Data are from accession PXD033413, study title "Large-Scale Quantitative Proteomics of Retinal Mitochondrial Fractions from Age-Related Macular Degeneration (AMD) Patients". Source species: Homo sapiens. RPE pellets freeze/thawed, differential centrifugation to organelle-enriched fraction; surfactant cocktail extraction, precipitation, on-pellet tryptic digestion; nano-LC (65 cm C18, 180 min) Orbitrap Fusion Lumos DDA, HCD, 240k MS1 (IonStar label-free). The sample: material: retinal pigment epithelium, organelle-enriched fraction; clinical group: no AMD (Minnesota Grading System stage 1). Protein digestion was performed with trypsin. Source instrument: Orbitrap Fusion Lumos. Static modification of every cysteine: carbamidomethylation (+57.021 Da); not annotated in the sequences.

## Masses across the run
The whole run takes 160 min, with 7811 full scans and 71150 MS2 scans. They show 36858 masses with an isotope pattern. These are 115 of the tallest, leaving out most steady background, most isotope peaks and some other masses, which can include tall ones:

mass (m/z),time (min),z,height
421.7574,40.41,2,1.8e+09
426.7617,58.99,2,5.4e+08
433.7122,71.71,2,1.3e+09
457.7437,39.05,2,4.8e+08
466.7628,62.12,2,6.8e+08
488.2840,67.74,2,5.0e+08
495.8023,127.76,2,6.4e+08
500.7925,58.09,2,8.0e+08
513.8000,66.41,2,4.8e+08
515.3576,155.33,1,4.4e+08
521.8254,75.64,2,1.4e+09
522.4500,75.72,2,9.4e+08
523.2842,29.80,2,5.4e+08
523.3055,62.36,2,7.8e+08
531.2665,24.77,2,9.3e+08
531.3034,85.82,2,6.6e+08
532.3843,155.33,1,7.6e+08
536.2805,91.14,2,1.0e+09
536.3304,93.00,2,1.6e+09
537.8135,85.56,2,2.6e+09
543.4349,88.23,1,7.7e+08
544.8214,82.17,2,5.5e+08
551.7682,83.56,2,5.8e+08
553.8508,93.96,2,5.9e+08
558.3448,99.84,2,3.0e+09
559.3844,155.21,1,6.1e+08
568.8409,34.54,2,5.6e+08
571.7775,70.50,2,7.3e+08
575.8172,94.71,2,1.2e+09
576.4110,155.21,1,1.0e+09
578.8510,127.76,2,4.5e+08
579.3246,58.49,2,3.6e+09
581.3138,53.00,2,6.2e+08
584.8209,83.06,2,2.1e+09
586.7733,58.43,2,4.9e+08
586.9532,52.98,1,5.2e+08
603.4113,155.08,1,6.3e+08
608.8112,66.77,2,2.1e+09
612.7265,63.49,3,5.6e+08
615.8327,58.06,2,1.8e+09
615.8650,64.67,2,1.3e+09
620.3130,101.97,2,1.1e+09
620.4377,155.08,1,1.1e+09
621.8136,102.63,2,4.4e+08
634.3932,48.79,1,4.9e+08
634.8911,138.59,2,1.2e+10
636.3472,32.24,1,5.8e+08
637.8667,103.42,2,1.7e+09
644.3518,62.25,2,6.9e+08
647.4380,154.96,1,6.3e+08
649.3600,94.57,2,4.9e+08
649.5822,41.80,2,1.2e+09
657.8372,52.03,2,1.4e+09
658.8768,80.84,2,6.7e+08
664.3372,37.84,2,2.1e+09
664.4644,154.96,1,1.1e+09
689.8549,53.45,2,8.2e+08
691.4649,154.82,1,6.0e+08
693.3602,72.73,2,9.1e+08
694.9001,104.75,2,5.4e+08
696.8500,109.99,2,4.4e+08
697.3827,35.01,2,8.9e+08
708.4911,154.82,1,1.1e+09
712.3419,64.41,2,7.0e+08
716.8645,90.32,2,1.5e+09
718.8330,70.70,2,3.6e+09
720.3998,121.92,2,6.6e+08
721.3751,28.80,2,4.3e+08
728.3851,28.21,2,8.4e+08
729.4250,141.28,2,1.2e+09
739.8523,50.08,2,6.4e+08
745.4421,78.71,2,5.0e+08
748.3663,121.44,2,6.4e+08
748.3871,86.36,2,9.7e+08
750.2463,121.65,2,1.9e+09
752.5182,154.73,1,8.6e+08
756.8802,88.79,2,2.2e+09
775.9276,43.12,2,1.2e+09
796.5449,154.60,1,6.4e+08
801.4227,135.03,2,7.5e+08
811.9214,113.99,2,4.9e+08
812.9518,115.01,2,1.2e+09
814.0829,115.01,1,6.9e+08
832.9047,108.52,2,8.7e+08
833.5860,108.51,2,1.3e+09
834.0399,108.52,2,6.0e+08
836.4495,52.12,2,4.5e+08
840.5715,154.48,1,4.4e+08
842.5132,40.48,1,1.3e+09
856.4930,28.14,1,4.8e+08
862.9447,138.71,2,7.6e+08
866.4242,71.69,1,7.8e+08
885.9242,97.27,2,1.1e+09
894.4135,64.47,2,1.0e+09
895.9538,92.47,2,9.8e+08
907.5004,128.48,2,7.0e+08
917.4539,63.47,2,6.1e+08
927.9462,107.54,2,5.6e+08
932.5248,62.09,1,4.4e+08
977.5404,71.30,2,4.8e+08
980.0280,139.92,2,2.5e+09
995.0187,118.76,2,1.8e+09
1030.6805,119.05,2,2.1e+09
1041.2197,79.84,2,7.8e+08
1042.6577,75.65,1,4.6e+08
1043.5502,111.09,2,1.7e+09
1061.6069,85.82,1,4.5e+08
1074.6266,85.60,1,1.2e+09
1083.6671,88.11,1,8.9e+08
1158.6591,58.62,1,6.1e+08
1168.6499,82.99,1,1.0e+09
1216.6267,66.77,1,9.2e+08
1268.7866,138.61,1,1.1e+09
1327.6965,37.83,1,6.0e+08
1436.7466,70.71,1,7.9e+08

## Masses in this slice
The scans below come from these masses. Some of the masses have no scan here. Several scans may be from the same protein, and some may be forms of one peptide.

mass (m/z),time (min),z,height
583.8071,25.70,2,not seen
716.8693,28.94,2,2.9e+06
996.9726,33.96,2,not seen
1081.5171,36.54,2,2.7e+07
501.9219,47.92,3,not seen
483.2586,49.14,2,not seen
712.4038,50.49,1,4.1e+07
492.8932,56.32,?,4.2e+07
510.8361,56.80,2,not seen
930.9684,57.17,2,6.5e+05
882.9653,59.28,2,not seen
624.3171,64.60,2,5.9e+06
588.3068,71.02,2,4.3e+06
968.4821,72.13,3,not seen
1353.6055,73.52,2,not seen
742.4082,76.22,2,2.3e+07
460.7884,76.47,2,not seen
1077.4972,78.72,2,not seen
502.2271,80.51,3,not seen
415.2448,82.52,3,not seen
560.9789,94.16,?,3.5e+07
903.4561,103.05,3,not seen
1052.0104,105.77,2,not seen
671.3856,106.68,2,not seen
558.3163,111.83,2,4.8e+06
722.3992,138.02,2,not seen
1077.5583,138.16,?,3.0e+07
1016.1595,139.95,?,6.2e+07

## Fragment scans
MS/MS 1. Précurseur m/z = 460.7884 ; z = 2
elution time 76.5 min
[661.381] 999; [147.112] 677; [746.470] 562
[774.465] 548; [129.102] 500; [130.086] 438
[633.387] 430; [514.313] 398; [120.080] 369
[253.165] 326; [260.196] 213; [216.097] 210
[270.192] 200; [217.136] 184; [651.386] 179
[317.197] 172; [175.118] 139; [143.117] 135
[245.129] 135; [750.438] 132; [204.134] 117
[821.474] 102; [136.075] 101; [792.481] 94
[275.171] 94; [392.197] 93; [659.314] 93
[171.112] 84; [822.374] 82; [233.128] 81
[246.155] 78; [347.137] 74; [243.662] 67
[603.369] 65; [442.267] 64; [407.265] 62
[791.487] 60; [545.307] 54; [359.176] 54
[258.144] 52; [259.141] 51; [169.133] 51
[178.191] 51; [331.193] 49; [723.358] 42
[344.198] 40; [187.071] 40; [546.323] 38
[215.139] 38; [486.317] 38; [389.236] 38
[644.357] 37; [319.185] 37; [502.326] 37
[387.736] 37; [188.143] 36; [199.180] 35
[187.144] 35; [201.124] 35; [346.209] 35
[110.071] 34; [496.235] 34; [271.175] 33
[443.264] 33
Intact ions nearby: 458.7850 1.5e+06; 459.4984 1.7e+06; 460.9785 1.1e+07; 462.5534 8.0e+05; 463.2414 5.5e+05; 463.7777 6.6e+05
Fragment assignments: b5 = 661.381, y1 = 147.112, a6 = 746.470, b6 = 774.465, y1-H2O = 129.102, y1-NH3 = 130.086, a5 = 633.387, b4 = 514.313, F immonium = 120.080, b2-NH3 = 253.165, y2 = 260.196, b2 = 270.192, y5 = 651.386, internal PF = 245.129, internal PFF = 392.197, y3 = 407.265, b5++ = 331.193, a4 = 486.317, b5-NH3 = 644.357, b6++ = 387.736
Shortlist:
  IRPFFLK - 85%
  something unlisted - 15%
Source protein: Receptor expression-enhancing protein 5 (REEP5, Q00765)

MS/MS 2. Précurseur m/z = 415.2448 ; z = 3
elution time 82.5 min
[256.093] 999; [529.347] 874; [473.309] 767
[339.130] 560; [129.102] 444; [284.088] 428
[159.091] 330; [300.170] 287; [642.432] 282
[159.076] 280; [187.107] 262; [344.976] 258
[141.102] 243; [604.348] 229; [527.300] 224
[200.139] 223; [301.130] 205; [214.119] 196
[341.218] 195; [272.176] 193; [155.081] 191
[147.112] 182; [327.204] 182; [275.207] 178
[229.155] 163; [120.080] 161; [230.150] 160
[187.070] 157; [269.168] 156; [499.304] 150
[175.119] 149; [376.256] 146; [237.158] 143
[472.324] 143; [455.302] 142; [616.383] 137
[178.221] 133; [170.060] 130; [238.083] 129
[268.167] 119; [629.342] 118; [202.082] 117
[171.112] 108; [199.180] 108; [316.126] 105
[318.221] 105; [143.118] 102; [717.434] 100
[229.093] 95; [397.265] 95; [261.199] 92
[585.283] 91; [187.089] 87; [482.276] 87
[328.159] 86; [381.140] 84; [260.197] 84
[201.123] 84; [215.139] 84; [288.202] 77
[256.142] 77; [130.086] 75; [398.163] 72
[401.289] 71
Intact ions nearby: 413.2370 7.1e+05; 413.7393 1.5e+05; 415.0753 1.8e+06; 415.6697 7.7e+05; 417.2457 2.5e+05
Fragment assignments: y4 = 473.309, y1-H2O = 129.102, W immonium = 159.091, b2 = 300.170, y5 = 604.348, b4 = 527.300, internal NLL = 341.218, a2 = 272.176, y1 = 147.112, internal PTK = 327.204, y2 = 275.207, a4 = 499.304, y3 = 376.256, y4++ = 237.158, y4-H2O = 455.302, y6 = 717.434, y1-NH3 = 130.086
Shortlist:
  LWNLLMPTKK - 99%
Source protein: ELMO domain-containing protein 2 (ELMOD2, Q8IZ81)

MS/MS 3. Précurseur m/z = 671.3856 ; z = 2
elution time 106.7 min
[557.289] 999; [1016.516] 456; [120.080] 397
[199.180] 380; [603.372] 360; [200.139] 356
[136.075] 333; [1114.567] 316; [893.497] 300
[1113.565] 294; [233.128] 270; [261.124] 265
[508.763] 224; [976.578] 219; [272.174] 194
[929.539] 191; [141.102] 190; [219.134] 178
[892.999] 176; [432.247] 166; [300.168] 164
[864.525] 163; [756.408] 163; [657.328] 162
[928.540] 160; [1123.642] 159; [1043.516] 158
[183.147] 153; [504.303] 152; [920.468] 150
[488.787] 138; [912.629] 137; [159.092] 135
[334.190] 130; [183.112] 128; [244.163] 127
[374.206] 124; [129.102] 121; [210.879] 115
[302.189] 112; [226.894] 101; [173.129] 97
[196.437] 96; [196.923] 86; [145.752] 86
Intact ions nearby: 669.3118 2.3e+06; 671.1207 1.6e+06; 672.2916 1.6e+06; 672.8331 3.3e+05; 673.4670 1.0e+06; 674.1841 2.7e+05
Fragment assignments: F immonium = 120.080, b5 = 603.372, Y immonium = 136.075, b8 = 976.578, y2 = 219.134, b7++ = 432.247, b9 = 1123.642, b4 = 504.303, b8++ = 488.787, internal PYL = 374.206, b5++ = 302.189
Shortlist:
  LRPHVPYLFSL - 99%
Source protein: Monocarboxylate transporter 3 (SLC16A8, O95907)

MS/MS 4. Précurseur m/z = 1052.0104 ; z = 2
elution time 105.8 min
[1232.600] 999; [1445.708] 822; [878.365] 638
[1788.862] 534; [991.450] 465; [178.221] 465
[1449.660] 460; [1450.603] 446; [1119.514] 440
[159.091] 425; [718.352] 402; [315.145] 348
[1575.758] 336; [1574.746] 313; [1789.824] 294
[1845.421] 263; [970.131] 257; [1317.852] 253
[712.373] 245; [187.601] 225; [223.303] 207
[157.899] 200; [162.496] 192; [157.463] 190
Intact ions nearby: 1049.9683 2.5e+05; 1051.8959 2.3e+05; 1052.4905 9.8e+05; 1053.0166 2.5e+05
Fragment assignments: y10 = 1232.600, y13 = 1445.708, y7 = 878.365, y16 = 1788.862, y8 = 991.450, y9 = 1119.514, W immonium = 159.091, b2 = 315.145, y14 isotope = 1575.758, y14 = 1574.746
Shortlist:
  WQTLEGGVLQLCPDTETR - 90%
Source protein: Meckelin (TMEM67, Q5HYA8)

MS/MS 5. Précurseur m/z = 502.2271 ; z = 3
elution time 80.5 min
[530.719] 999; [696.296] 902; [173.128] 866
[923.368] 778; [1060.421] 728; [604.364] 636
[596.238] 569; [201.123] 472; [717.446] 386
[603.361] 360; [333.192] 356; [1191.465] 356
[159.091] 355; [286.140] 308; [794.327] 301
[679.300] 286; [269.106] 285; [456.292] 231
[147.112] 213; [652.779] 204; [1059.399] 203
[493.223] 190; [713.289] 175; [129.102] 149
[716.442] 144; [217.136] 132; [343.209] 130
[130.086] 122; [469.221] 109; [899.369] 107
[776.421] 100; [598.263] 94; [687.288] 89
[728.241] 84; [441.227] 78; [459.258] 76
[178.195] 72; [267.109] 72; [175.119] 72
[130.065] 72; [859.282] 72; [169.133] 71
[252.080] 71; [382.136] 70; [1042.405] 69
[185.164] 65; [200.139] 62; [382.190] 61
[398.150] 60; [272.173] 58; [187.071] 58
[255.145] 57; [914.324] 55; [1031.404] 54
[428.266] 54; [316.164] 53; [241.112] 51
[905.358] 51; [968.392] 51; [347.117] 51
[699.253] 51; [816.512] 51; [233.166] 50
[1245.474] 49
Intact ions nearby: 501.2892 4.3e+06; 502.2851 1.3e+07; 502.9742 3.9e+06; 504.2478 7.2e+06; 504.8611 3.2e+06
Fragment assignments: y7++ = 530.719, y10++ = 696.296, a2 = 173.128, y6 = 923.368, y7 = 1060.421, y8++ = 596.238, b2 = 201.123, y2 = 333.192, y8 = 1191.465, W immonium = 159.091, y5 = 794.327, y4 = 679.300, internal MH = 269.106, y1 = 147.112, y9++ = 652.779, y3 = 493.223, y1-H2O = 129.102, y1-NH3 = 130.086, internal SIMH = 469.221, y10-H2O++ = 687.288, internal HE = 267.109, internal HED = 382.136, internal IMH = 382.190, internal MHE = 398.150, y2-NH3 = 316.164, internal MH-CO = 241.112, y6-H2O = 905.358, internal WC = 347.117
Shortlist:
  ISIMHEDWCWK - 99%
Source protein: BOS complex subunit NOMO2 (NOMO2, Q5JPE7) (or a close relative)
Further peaks fit a co-eluting peptide: ADVLFIAPR (2+), giving y1 = 175.119, b2 = 187.071, y2 = 272.173, b3 = 286.140, y3 = 343.209, y4 = 456.292, y5 = 603.361, y6 = 716.442

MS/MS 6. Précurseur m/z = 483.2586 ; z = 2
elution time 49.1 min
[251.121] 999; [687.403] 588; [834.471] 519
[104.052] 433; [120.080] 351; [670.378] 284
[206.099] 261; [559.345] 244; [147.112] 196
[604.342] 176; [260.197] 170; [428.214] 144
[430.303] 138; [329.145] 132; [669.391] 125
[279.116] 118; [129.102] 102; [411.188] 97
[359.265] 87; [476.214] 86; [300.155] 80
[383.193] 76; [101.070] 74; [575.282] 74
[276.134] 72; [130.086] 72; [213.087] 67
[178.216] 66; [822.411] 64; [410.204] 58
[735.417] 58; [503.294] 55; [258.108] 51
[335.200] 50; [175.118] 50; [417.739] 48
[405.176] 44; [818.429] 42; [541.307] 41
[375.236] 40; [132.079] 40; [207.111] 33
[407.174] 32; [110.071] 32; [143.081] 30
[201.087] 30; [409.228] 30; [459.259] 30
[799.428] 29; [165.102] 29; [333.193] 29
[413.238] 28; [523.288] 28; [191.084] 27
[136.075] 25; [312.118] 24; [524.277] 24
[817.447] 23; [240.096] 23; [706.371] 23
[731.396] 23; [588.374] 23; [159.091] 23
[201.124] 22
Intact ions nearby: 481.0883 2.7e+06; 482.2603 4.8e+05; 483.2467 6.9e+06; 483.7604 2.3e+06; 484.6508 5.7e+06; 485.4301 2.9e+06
Fragment assignments: a2 = 251.121, y6 = 687.403, y7 = 834.471, M immonium = 104.052, F immonium = 120.080, y6-NH3 = 670.378, y5 = 559.345, y1 = 147.112, y2 = 260.197, internal QEAV = 428.214, y4 = 430.303, internal QEA = 329.145, y6-H2O = 669.391, b2 = 279.116, y1-H2O = 129.102, y3 = 359.265, internal FQEA = 476.214, internal EAV = 300.155, Q immonium = 101.070, internal FQ = 276.134, y1-NH3 = 130.086, internal QE = 258.108, y6-H2O++ = 335.200, y7++ = 417.739, internal FQE = 405.176, b3 = 407.174, internal EA = 201.087, y7-NH3++ = 409.228, internal EAVI = 413.238, y7-NH3 = 817.447, internal QE-H2O = 240.096
Shortlist:
  MFQEAVIK - 99%
Source protein: Protein EFR3 homolog B (EFR3B, Q9Y2G0)

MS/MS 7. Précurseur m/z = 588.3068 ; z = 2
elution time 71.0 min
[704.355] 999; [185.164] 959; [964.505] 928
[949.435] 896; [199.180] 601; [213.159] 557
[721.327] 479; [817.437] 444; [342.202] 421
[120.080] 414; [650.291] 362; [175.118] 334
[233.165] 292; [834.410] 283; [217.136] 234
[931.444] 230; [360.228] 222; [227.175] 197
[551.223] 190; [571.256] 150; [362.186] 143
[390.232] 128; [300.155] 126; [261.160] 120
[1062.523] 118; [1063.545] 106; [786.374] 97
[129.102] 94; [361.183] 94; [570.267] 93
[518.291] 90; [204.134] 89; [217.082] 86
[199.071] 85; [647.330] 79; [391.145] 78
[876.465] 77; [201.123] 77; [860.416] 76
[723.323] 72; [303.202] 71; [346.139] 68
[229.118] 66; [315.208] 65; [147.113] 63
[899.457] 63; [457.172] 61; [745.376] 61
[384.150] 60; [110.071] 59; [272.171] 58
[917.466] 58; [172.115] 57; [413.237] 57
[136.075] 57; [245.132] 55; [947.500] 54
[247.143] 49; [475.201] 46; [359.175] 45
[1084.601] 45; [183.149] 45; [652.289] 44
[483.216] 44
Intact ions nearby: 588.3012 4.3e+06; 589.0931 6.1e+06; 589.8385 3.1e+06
Fragment assignments: y8 = 949.435, a2 = 199.180, y6 = 721.327, b3 = 342.202, y5 = 650.291, y1 = 175.118, y7 = 834.410, b2 = 227.175, y4 = 551.223, internal DLA = 300.155, y9 = 1062.523, internal LDLA = 413.237
Shortlist:
  LLDLAVCTDR - 99%
Source protein: Monocarboxylate transporter 3 (SLC16A8, O95907)

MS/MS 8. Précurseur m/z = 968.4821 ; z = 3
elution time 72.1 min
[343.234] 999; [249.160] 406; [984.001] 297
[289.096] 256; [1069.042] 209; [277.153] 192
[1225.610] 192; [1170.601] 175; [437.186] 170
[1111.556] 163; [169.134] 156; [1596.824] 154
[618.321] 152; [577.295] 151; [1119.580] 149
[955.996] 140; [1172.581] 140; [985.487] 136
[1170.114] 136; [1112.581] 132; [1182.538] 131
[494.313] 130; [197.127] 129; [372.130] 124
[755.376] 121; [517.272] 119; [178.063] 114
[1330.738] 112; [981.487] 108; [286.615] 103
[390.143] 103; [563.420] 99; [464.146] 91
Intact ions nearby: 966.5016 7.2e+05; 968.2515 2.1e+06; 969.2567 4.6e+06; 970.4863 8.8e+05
Fragment assignments: y3 = 343.234, a2 = 249.160, y20++ = 984.001, internal CQ = 289.096, y22++ = 1069.042, b2 = 277.153, y25-NH3++ = 1225.610, b3 = 437.186, internal VP-CO = 169.134, y23++ = 1119.580, y24++ = 1170.114, internal VP = 197.127, internal CQT-H2O = 372.130, internal CQT = 390.143
Shortlist:
  LYCQTTGLGGSAVAGHASDKIENMVPVK - 90%
Source protein: Cytochrome c oxidase assembly protein COX11, mitochondrial (COX11, Q9Y6N1)

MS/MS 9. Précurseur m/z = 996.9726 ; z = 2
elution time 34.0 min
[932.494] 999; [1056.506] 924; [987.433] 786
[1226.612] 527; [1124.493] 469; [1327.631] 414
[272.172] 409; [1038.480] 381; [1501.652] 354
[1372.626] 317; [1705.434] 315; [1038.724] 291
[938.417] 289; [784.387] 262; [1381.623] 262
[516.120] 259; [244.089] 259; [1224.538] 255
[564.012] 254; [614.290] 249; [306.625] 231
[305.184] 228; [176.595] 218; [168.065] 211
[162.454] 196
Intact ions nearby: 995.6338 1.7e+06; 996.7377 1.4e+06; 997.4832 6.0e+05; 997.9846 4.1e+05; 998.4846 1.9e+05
Fragment assignments: y12 = 1056.506, y14 = 1226.612, y12-H2O = 1038.480, y8 = 784.387, y6 = 614.290
Shortlist:
  LYCQTTGLGGSAVAGHASDK - 60%
  something unlisted - 40%
Source protein: Cytochrome c oxidase assembly protein COX11, mitochondrial (COX11, Q9Y6N1), if the peptide is right

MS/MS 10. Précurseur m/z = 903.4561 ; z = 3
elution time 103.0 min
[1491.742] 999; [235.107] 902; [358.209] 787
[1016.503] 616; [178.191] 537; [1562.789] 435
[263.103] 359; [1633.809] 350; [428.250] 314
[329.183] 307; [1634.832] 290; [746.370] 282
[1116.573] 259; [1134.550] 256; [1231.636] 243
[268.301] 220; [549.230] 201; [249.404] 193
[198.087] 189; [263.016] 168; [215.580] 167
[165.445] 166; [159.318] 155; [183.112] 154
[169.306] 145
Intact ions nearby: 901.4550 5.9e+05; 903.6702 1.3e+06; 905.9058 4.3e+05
Fragment assignments: y13 = 1491.742, a2 = 235.107, y3 = 358.209, y9 = 1016.503, y14 = 1562.789, b2 = 263.103, y15 = 1633.809, internal VSLQ = 428.250, internal SLQ = 329.183, y13++ = 746.370, y11 = 1231.636, b6 = 549.230
Shortlist:
  DFGSAAVSLQVAAPYSKPSMTLEPNK - 90%
Source protein: CD276 antigen (CD276, Q5ZPR3)

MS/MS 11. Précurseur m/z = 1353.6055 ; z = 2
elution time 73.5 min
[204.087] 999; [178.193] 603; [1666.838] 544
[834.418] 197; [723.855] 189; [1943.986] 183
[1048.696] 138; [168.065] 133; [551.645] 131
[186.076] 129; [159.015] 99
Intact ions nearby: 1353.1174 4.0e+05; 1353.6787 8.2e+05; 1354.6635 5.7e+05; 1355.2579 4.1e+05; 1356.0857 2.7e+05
Fragment assignments: y8 = 834.418
Shortlist:
  GMMYWTVVGDHSHIEEAAMDGTLR - 60%
  something unlisted - 40%
Source protein: Low-density lipoprotein receptor-related protein 1B (LRP1B, Q9NZR2), if the peptide is right

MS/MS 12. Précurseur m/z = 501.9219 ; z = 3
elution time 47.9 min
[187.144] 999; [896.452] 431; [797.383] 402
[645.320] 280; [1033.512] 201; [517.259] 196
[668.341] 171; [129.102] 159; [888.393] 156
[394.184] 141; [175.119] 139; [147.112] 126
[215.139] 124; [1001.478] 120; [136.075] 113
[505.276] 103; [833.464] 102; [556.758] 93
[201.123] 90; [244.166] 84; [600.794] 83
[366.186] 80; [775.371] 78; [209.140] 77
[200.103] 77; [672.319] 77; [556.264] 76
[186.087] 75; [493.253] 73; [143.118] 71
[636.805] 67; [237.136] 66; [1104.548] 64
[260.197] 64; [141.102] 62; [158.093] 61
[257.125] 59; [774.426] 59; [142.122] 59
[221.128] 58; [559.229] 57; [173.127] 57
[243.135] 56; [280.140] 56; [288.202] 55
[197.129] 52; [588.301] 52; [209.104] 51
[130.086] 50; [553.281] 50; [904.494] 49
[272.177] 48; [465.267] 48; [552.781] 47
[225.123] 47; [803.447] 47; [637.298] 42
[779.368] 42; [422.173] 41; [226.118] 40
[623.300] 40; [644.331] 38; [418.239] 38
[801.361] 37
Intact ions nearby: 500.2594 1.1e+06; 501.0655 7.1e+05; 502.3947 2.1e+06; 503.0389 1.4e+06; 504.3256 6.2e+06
Fragment assignments: a2 = 187.144, y8 = 896.452, y7 = 797.383, y12++ = 645.320, y9 = 1033.512, y9++ = 517.259, y6 = 668.341, internal NAAH = 394.184, y1 = 175.119, b2 = 215.139, Y immonium = 136.075, y5 = 505.276, internal HV-CO = 209.140, internal NA = 186.087, y12-NH3++ = 636.805, internal HV = 237.136, y10 = 1104.548, y1-NH3 = 158.093, internal NAA = 257.125, internal AAH = 280.140, b2-H2O = 197.129, y11++ = 588.301, internal AH = 209.104, y10++ isotope = 553.281, y10++ = 552.781, y7-H2O = 779.368, y4 = 418.239
Shortlist:
  TINAAHVEYSTAAR - 99%
Source protein: Elongation factor Tu, mitochondrial (TUFM, P49411)

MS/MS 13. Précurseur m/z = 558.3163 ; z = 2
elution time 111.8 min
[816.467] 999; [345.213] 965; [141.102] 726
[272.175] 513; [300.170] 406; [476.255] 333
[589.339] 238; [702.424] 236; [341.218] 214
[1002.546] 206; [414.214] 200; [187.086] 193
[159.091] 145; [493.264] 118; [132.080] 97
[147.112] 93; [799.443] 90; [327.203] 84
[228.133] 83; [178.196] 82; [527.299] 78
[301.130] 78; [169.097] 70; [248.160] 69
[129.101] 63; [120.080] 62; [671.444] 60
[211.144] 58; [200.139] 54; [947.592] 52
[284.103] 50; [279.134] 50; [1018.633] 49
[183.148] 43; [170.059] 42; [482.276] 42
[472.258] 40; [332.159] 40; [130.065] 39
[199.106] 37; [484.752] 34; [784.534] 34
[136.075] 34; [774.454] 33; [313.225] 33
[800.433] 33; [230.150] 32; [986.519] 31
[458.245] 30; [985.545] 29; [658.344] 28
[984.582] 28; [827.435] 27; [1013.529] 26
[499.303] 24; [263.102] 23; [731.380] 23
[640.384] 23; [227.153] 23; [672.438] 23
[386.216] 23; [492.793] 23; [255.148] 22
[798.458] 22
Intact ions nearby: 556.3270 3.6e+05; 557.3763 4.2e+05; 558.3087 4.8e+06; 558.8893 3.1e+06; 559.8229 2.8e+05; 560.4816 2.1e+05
Compared with scan 2, this peptide measures about 128.09 Da lighter. The peaks in common include scan 2's b2, b4 and y1. Moved by the same mass: that scan's y3 to 248.160 (y2 here), y4 to 345.213 (y3 here), y5 to 476.255 (y4 here), y6 to 589.339 (y5 here).
Fragment assignments: y7 = 816.467, y3 = 345.213, a2 = 272.175, b2 = 300.170, y4 = 476.255, y5 = 589.339, y6 = 702.424, internal NLL = 341.218, y8 = 1002.546, b3 = 414.214, W immonium = 159.091, y8-NH3++ = 493.264, y1 = 147.112, y7-NH3 = 799.443, y3-H2O = 327.203, internal NL = 228.133, b4 = 527.299, internal WN = 301.130, y2 = 248.160, y1-H2O = 129.101, internal NL-CO = 200.139, internal NLLM = 472.258, internal PT = 199.106, y2-H2O = 230.150, y4-H2O = 458.245, a4 = 499.303, b5 = 640.384, a3 = 386.216, y7-H2O = 798.458
Shortlist:
  LWNLLMPTK - 99%
Source protein: ELMO domain-containing protein 2 (ELMOD2, Q8IZ81)

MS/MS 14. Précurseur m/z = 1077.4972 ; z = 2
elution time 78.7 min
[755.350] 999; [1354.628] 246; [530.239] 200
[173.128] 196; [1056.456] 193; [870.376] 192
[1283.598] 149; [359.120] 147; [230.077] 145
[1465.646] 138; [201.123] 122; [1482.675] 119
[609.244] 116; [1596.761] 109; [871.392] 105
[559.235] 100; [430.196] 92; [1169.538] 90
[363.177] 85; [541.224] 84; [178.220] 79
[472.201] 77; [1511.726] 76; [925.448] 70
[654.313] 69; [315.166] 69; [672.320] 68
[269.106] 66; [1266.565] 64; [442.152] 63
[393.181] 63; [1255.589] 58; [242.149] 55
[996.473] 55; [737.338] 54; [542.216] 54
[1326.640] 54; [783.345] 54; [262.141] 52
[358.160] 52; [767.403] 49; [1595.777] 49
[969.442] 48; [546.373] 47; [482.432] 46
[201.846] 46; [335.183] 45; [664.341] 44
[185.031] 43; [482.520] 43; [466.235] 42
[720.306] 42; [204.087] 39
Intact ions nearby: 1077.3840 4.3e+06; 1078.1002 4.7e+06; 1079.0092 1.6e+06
Fragment assignments: y6 = 755.350, y11 = 1354.628, y4 = 530.239, a2 = 173.128, y8 = 1056.456, y7 = 870.376, internal NDE = 359.120, internal ND = 230.077, y12-NH3 = 1465.646, b2 = 201.123, y12 = 1482.675, internal PQHMD = 609.244, b5 = 559.235, b4 = 430.196, y9 = 1169.538, internal PQH = 363.177, b5-H2O = 541.224, internal NDEL = 472.201, b6-H2O = 654.313, b3 = 315.166, b6 = 672.320, internal HM = 269.106, y10-NH3 = 1266.565, y3 = 393.181, internal LQ = 242.149, y6-H2O = 737.338, b7-NH3 = 783.345, y2 = 262.141, internal DEL = 358.160, y13 = 1595.777
Shortlist:
  TVNDELQANIWDPQHMDK - 99%
Source protein: Protein EFR3 homolog B (EFR3B, Q9Y2G0)

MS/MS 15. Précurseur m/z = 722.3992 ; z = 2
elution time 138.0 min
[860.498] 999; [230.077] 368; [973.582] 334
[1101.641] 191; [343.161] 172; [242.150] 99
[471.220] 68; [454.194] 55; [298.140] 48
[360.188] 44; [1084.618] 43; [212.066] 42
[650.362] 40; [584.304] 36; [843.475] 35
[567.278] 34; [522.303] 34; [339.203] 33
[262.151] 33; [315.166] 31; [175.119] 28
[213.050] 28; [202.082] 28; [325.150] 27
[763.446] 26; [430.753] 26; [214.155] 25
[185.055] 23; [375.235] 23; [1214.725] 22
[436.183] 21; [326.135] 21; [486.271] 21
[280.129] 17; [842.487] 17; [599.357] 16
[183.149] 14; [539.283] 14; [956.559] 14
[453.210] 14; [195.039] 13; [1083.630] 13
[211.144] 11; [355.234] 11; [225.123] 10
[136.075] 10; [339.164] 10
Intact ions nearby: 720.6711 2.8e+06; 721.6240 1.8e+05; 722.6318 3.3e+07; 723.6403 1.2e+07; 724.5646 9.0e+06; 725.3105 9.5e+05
Fragment assignments: y7 = 860.498, b2 = 230.077, y8 = 973.582, y9 = 1101.641, b3 = 343.161, internal LQ = 242.150, b4 = 471.220, b4-NH3 = 454.194, y9-NH3 = 1084.618, b2-H2O = 212.066, y5 = 650.362, b5 = 584.304, y7-NH3 = 843.475, b5-NH3 = 567.278, y4 = 522.303, internal QLP = 339.203, y2 = 262.151, a3 = 315.166, y1 = 175.119, b2-NH3 = 213.050, a2 = 202.082, b3-H2O = 325.150, y6 = 763.446, y7++ = 430.753, internal LQ-CO = 214.155, y3 = 375.235, y10 = 1214.725, b3-NH3 = 326.135, internal PLQF = 486.271, y7-H2O = 842.487, y10-NH3++ = 599.357, internal LP-CO = 183.149, y8-NH3 = 956.559, b4-H2O = 453.210, y9-H2O = 1083.630, internal LP = 211.144, internal LQL = 355.234
Shortlist:
  DNLQLPLQFLSR - 99%
Source protein: NPC intracellular cholesterol transporter 1 (NPC1, O15118)

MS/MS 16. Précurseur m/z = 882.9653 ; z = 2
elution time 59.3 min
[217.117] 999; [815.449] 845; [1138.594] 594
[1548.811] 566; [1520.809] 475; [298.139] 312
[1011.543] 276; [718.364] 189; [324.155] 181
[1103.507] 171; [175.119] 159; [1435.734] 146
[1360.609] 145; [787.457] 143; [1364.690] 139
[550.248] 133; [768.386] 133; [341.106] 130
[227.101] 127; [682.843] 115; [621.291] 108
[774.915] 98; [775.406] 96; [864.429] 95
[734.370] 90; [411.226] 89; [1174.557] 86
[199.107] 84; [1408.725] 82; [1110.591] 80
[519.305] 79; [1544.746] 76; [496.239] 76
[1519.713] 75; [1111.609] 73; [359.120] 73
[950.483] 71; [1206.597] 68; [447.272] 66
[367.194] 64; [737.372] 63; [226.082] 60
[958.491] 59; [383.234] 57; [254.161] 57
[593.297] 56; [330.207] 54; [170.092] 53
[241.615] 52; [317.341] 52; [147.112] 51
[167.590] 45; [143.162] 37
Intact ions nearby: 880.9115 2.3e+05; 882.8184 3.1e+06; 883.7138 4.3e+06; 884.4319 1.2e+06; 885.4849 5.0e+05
Fragment assignments: y2 = 217.117, b8 = 815.449, b11 = 1138.594, b15 = 1548.811, a15 = 1520.809, internal PEA = 298.139, b14++ = 718.364, internal PPE = 324.155, b14 = 1435.734, a8 = 787.457, b13 = 1364.690, internal PPEPE = 550.248, internal PE = 227.101, b13++ = 682.843, b15++ = 774.915, y2-H2O = 199.107, b5 = 519.305, y9 = 950.483, y4-H2O = 383.234, b2 = 254.161, y3 = 330.207
Shortlist:
  RPPPAPAQPPEPEALPT - 90%
Source protein: Galactosylgalactosylxylosylprotein 3-beta-glucuronosyltransferase 3 (B3GAT3, O94766)

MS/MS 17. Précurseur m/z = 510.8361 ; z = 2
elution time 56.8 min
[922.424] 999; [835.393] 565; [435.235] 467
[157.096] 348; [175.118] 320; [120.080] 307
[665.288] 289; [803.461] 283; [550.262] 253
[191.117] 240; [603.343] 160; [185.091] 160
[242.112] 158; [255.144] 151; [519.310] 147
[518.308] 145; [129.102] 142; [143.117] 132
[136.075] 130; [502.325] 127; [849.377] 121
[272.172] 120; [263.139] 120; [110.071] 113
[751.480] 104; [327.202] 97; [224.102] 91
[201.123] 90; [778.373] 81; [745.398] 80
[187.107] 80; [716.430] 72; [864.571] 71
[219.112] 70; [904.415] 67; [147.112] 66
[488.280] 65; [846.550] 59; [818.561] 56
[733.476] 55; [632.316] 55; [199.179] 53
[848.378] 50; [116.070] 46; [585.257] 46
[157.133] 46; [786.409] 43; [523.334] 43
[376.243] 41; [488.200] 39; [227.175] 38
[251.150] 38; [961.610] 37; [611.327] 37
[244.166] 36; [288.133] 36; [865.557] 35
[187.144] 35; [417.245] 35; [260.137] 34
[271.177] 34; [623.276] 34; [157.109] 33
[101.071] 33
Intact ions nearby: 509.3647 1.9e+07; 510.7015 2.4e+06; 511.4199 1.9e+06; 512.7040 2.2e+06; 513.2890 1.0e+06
Fragment assignments: y1 = 175.118, p-NH3++ = 502.325, y7 = 751.480, y8 = 864.571, b8 = 846.550, a8 = 818.561, b7 = 733.476, b5 = 523.334, y7++ = 376.243, y2-NH3 = 271.177, y1-H2O = 157.109
Shortlist:
  RLPVGPLLR - 90%
Source protein: Polyamine-transporting ATPase 13A2 (ATP13A2, Q9NQ11)

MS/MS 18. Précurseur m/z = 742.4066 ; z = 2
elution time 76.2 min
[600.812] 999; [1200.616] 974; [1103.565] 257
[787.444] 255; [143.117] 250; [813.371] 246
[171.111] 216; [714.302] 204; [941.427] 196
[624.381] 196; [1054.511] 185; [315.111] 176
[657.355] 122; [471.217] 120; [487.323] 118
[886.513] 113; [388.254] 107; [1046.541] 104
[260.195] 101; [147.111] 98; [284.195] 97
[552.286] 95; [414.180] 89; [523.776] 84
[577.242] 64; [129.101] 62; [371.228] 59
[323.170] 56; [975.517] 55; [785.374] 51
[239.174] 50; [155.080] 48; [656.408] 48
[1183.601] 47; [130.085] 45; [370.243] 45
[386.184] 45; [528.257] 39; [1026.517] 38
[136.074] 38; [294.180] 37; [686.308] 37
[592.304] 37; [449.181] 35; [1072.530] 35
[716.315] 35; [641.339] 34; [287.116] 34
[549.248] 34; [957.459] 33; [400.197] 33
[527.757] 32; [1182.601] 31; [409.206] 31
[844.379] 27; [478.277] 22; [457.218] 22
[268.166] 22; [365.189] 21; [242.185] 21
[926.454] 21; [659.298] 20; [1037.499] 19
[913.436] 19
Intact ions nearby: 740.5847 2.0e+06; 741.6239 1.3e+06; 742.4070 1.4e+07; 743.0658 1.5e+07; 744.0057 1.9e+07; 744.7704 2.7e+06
Fragment assignments: y10++ = 600.812, y10 = 1200.616, y9 = 1103.565, y6 = 787.444, a2 = 143.117, b2 = 171.111, internal PGCVYH = 714.302, y5 = 624.381, internal PGC = 315.111, y11++ = 657.355, y4 = 487.323, y7 = 886.513, y3 = 388.254, y8 = 1046.541, y2 = 260.195, y1 = 147.111, b3 = 284.195, y9++ = 552.286, internal PGCV = 414.180, y8++ = 523.776, internal PGCVY = 577.242, y1-H2O = 129.101, y3-NH3 = 371.228, internal PG = 155.080, y1-NH3 = 130.085, y3-H2O = 370.243, internal YHVQ = 528.257, Y immonium = 136.074, y10-NH3++ = 592.304, internal VYH = 400.197, internal HVQL = 478.277, internal LPG = 268.166, y2-H2O = 242.185
Shortlist:
  GLLPGCVYHVQLK - 99%
Source protein: BOS complex subunit NOMO2 (NOMO2, Q5JPE7) (or a close relative)

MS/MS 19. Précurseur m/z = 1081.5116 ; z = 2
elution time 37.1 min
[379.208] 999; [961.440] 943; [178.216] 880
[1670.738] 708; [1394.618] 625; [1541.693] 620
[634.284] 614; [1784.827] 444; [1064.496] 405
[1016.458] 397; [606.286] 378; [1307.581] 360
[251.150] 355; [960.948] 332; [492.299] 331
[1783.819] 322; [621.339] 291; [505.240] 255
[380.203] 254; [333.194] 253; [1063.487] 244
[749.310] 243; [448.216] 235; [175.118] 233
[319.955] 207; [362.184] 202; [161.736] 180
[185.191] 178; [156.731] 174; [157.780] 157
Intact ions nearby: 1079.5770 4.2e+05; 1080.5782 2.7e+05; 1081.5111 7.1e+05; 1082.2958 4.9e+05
Fragment assignments: b3 = 379.208, y13 = 1670.738, y11 = 1394.618, y12 = 1541.693, y14 isotope = 1784.827, y16-NH3++ = 1016.458, y10 = 1307.581, internal HL = 251.150, y15++ = 960.948, b4 = 492.299, y14 = 1783.819, b5 = 621.339, y1 = 175.118, b3-NH3 = 362.184
Shortlist:
  IQHLEFSCSEKEQEIER - 90%
Source protein: Voltage-gated hydrogen channel 1 (HVCN1, Q96D96)

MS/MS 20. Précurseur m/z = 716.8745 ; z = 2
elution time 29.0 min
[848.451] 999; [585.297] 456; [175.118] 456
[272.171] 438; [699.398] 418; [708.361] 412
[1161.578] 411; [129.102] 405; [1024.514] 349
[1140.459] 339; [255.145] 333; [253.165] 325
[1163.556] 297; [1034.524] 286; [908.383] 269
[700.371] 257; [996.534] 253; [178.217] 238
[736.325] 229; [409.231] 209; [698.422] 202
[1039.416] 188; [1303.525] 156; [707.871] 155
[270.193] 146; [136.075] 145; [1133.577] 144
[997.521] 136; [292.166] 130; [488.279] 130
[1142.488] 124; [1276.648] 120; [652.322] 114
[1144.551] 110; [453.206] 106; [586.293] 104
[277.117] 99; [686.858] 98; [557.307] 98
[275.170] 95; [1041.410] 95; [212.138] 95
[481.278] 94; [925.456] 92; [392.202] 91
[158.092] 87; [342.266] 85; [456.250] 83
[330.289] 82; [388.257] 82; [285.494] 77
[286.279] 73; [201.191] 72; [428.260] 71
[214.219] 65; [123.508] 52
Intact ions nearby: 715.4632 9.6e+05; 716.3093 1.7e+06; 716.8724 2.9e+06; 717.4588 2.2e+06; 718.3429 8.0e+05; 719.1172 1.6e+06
Fragment assignments: y7 = 848.451, b5 = 585.297, y1 = 175.118, y2 = 272.171, p-NH3++ = 708.361, b10 = 1161.578, b9 = 1024.514, y2-NH3 = 255.145, b2-NH3 = 253.165, y10 = 1163.556, y9 = 1034.524, y3 = 409.231, p-H2O++ = 707.871, b2 = 270.193, a10 = 1133.577, b10-NH3 = 1144.551, a5 = 557.307, b8 = 925.456, y3-NH3 = 392.202, y1-NH3 = 158.092, b4 = 456.250, a4 = 428.260
Shortlist:
  LREGEPGWVHPR - 99%
Source protein: Galactosylgalactosylxylosylprotein 3-beta-glucuronosyltransferase 3 (B3GAT3, O94766)

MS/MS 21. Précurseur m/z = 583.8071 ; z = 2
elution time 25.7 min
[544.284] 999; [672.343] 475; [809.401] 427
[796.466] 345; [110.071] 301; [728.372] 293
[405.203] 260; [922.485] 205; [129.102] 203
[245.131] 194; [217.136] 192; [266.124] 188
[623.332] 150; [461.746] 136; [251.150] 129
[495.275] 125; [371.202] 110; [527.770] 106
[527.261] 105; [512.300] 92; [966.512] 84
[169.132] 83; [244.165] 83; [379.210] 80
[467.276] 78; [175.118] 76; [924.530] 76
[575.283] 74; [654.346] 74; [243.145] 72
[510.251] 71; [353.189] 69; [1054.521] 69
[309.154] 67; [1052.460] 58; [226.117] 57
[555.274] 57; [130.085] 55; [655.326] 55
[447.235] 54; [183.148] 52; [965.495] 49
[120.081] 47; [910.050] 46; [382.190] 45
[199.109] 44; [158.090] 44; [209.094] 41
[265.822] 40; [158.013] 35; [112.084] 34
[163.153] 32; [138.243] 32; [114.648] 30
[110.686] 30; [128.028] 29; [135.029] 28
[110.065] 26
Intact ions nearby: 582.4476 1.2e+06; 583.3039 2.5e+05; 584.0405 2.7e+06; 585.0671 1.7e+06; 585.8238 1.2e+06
Fragment assignments: y6 = 544.284, y7 = 672.343, y8 = 809.401, H immonium = 110.071, y8++ = 405.203, y9 = 922.485, b2 = 245.131, a2 = 217.136, internal HQ = 266.124, b5 = 623.332, y9++ = 461.746, internal IH = 251.150, b4 = 495.275, y10++ = 527.261, internal IHQ = 379.210, a4 = 467.276, y1 = 175.118, internal MIHQ = 510.251, internal QP = 226.117, y5 = 447.235, internal MIH = 382.190, y1-NH3 = 158.090
Shortlist:
  IMIHQPSGGAR - 99%
Source protein: ATP-dependent Clp protease proteolytic subunit, mitochondrial (CLPP, Q16740)

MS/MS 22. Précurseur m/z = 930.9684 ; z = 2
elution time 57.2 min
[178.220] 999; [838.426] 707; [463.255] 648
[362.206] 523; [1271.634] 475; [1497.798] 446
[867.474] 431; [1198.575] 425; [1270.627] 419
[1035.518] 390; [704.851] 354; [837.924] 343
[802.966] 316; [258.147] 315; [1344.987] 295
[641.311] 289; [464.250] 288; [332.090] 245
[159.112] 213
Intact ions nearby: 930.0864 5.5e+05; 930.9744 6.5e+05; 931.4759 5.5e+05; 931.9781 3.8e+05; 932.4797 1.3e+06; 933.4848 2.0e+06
Fragment assignments: y4 = 463.255, y3 = 362.206, y11 isotope = 1271.634, b11 = 1198.575, y11 = 1270.627, b10 = 1035.518, y15++ = 837.924, y2-NH3 = 258.147, b12-H2O++ = 641.311, a2 = 159.112
Shortlist:
  SVGPLHSDLEYTVTSQK - 90%
Source protein: BOS complex subunit NOMO2 (NOMO2, Q5JPE7) (or a close relative)

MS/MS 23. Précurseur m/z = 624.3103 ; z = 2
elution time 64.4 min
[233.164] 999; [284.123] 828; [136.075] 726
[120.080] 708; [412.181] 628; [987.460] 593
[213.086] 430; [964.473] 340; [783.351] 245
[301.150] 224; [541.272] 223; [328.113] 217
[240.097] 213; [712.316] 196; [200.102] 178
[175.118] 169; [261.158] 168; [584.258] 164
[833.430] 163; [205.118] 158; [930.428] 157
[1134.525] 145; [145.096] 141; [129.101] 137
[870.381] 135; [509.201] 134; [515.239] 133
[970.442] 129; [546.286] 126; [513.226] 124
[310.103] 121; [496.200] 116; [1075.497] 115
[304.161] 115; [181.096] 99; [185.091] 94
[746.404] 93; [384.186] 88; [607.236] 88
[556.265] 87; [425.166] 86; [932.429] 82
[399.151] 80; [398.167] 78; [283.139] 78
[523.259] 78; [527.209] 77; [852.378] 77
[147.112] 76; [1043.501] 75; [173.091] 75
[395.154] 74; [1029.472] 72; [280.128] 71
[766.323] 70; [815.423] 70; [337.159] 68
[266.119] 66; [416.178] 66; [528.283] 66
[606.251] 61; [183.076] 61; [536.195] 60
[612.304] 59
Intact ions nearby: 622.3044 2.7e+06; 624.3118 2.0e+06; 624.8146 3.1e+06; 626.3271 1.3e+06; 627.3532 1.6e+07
Fragment assignments: a2 = 233.164, F immonium = 120.080, y10 = 987.460, y5 = 541.272, b2 = 261.158, y2 = 205.118, y9 = 930.428, y11 = 1134.525, y10-NH3 = 970.442, y5-H2O = 523.259, b10 = 1043.501, internal AHQ = 337.159, y6 = 612.304
Shortlist:
  LFGGNFAHQASV - 99%
Source protein: Tripeptidyl-peptidase 1 (TPP1, O14773)

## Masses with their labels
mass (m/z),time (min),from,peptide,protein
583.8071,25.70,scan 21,IMIHQPSGGAR,CLPP
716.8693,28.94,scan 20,LREGEPGWVHPR,B3GAT3
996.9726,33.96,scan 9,LYCQTTGLGGSAVAGHASDK (uncertain),"COX11, if the peptide is right"
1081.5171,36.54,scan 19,IQHLEFSCSEKEQEIER,HVCN1
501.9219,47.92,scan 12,TINAAHVEYSTAAR,TUFM
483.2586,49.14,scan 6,MFQEAVIK,EFR3B
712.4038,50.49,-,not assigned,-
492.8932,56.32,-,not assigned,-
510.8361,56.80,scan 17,RLPVGPLLR,ATP13A2
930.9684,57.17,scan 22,SVGPLHSDLEYTVTSQK,NOMO2 (or a close relative)
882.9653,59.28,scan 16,RPPPAPAQPPEPEALPT,B3GAT3
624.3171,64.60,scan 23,LFGGNFAHQASV,TPP1
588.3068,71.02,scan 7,LLDLAVCTDR,SLC16A8
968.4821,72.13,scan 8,LYCQTTGLGGSAVAGHASDKIENMVPVK,COX11
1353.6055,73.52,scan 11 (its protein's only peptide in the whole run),GMMYWTVVGDHSHIEEAAMDGTLR (uncertain),"LRP1B, if the peptide is right (rests on one peptide)"
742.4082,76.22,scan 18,GLLPGCVYHVQLK,NOMO2 (or a close relative)
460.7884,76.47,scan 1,IRPFFLK,REEP5
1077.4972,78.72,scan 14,TVNDELQANIWDPQHMDK,EFR3B
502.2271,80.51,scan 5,ISIMHEDWCWK,NOMO2 (or a close relative)
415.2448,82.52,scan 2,LWNLLMPTKK,ELMOD2
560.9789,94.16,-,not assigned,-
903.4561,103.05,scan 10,DFGSAAVSLQVAAPYSKPSMTLEPNK,CD276
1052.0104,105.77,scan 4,WQTLEGGVLQLCPDTETR,TMEM67
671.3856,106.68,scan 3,LRPHVPYLFSL,SLC16A8
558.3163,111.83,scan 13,LWNLLMPTK,ELMOD2
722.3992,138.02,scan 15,DNLQLPLQFLSR,NPC1
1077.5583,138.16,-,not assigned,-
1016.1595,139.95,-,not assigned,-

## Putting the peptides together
- Scans 2 and 13: 2 peptides of ELMO domain-containing protein 2 (ELMOD2, Q8IZ81). These scans cover residues 134-143 of its 293 residues.
- Scans 3 and 7: 2 peptides of Monocarboxylate transporter 3 (SLC16A8, O95907). These scans cover residues 242-251 and 315-325 of its 504 residues.
- Scans 5, 18 and 22: 3 peptides of BOS complex subunit NOMO2 (NOMO2, Q5JPE7). These scans cover residues 557-567, 839-855 and 1007-1019 of its 1267 residues. Each could also come from a close relative.
- Scans 6 and 14: 2 peptides of Protein EFR3 homolog B (EFR3B, Q9Y2G0). These scans cover residues 178-195 and 373-380 of its 817 residues.
- Scans 16 and 20: 2 peptides of Galactosylgalactosylxylosylprotein 3-beta-glucuronosyltransferase 3 (B3GAT3, O94766). These scans cover residues 60-76 and 145-156 of its 335 residues.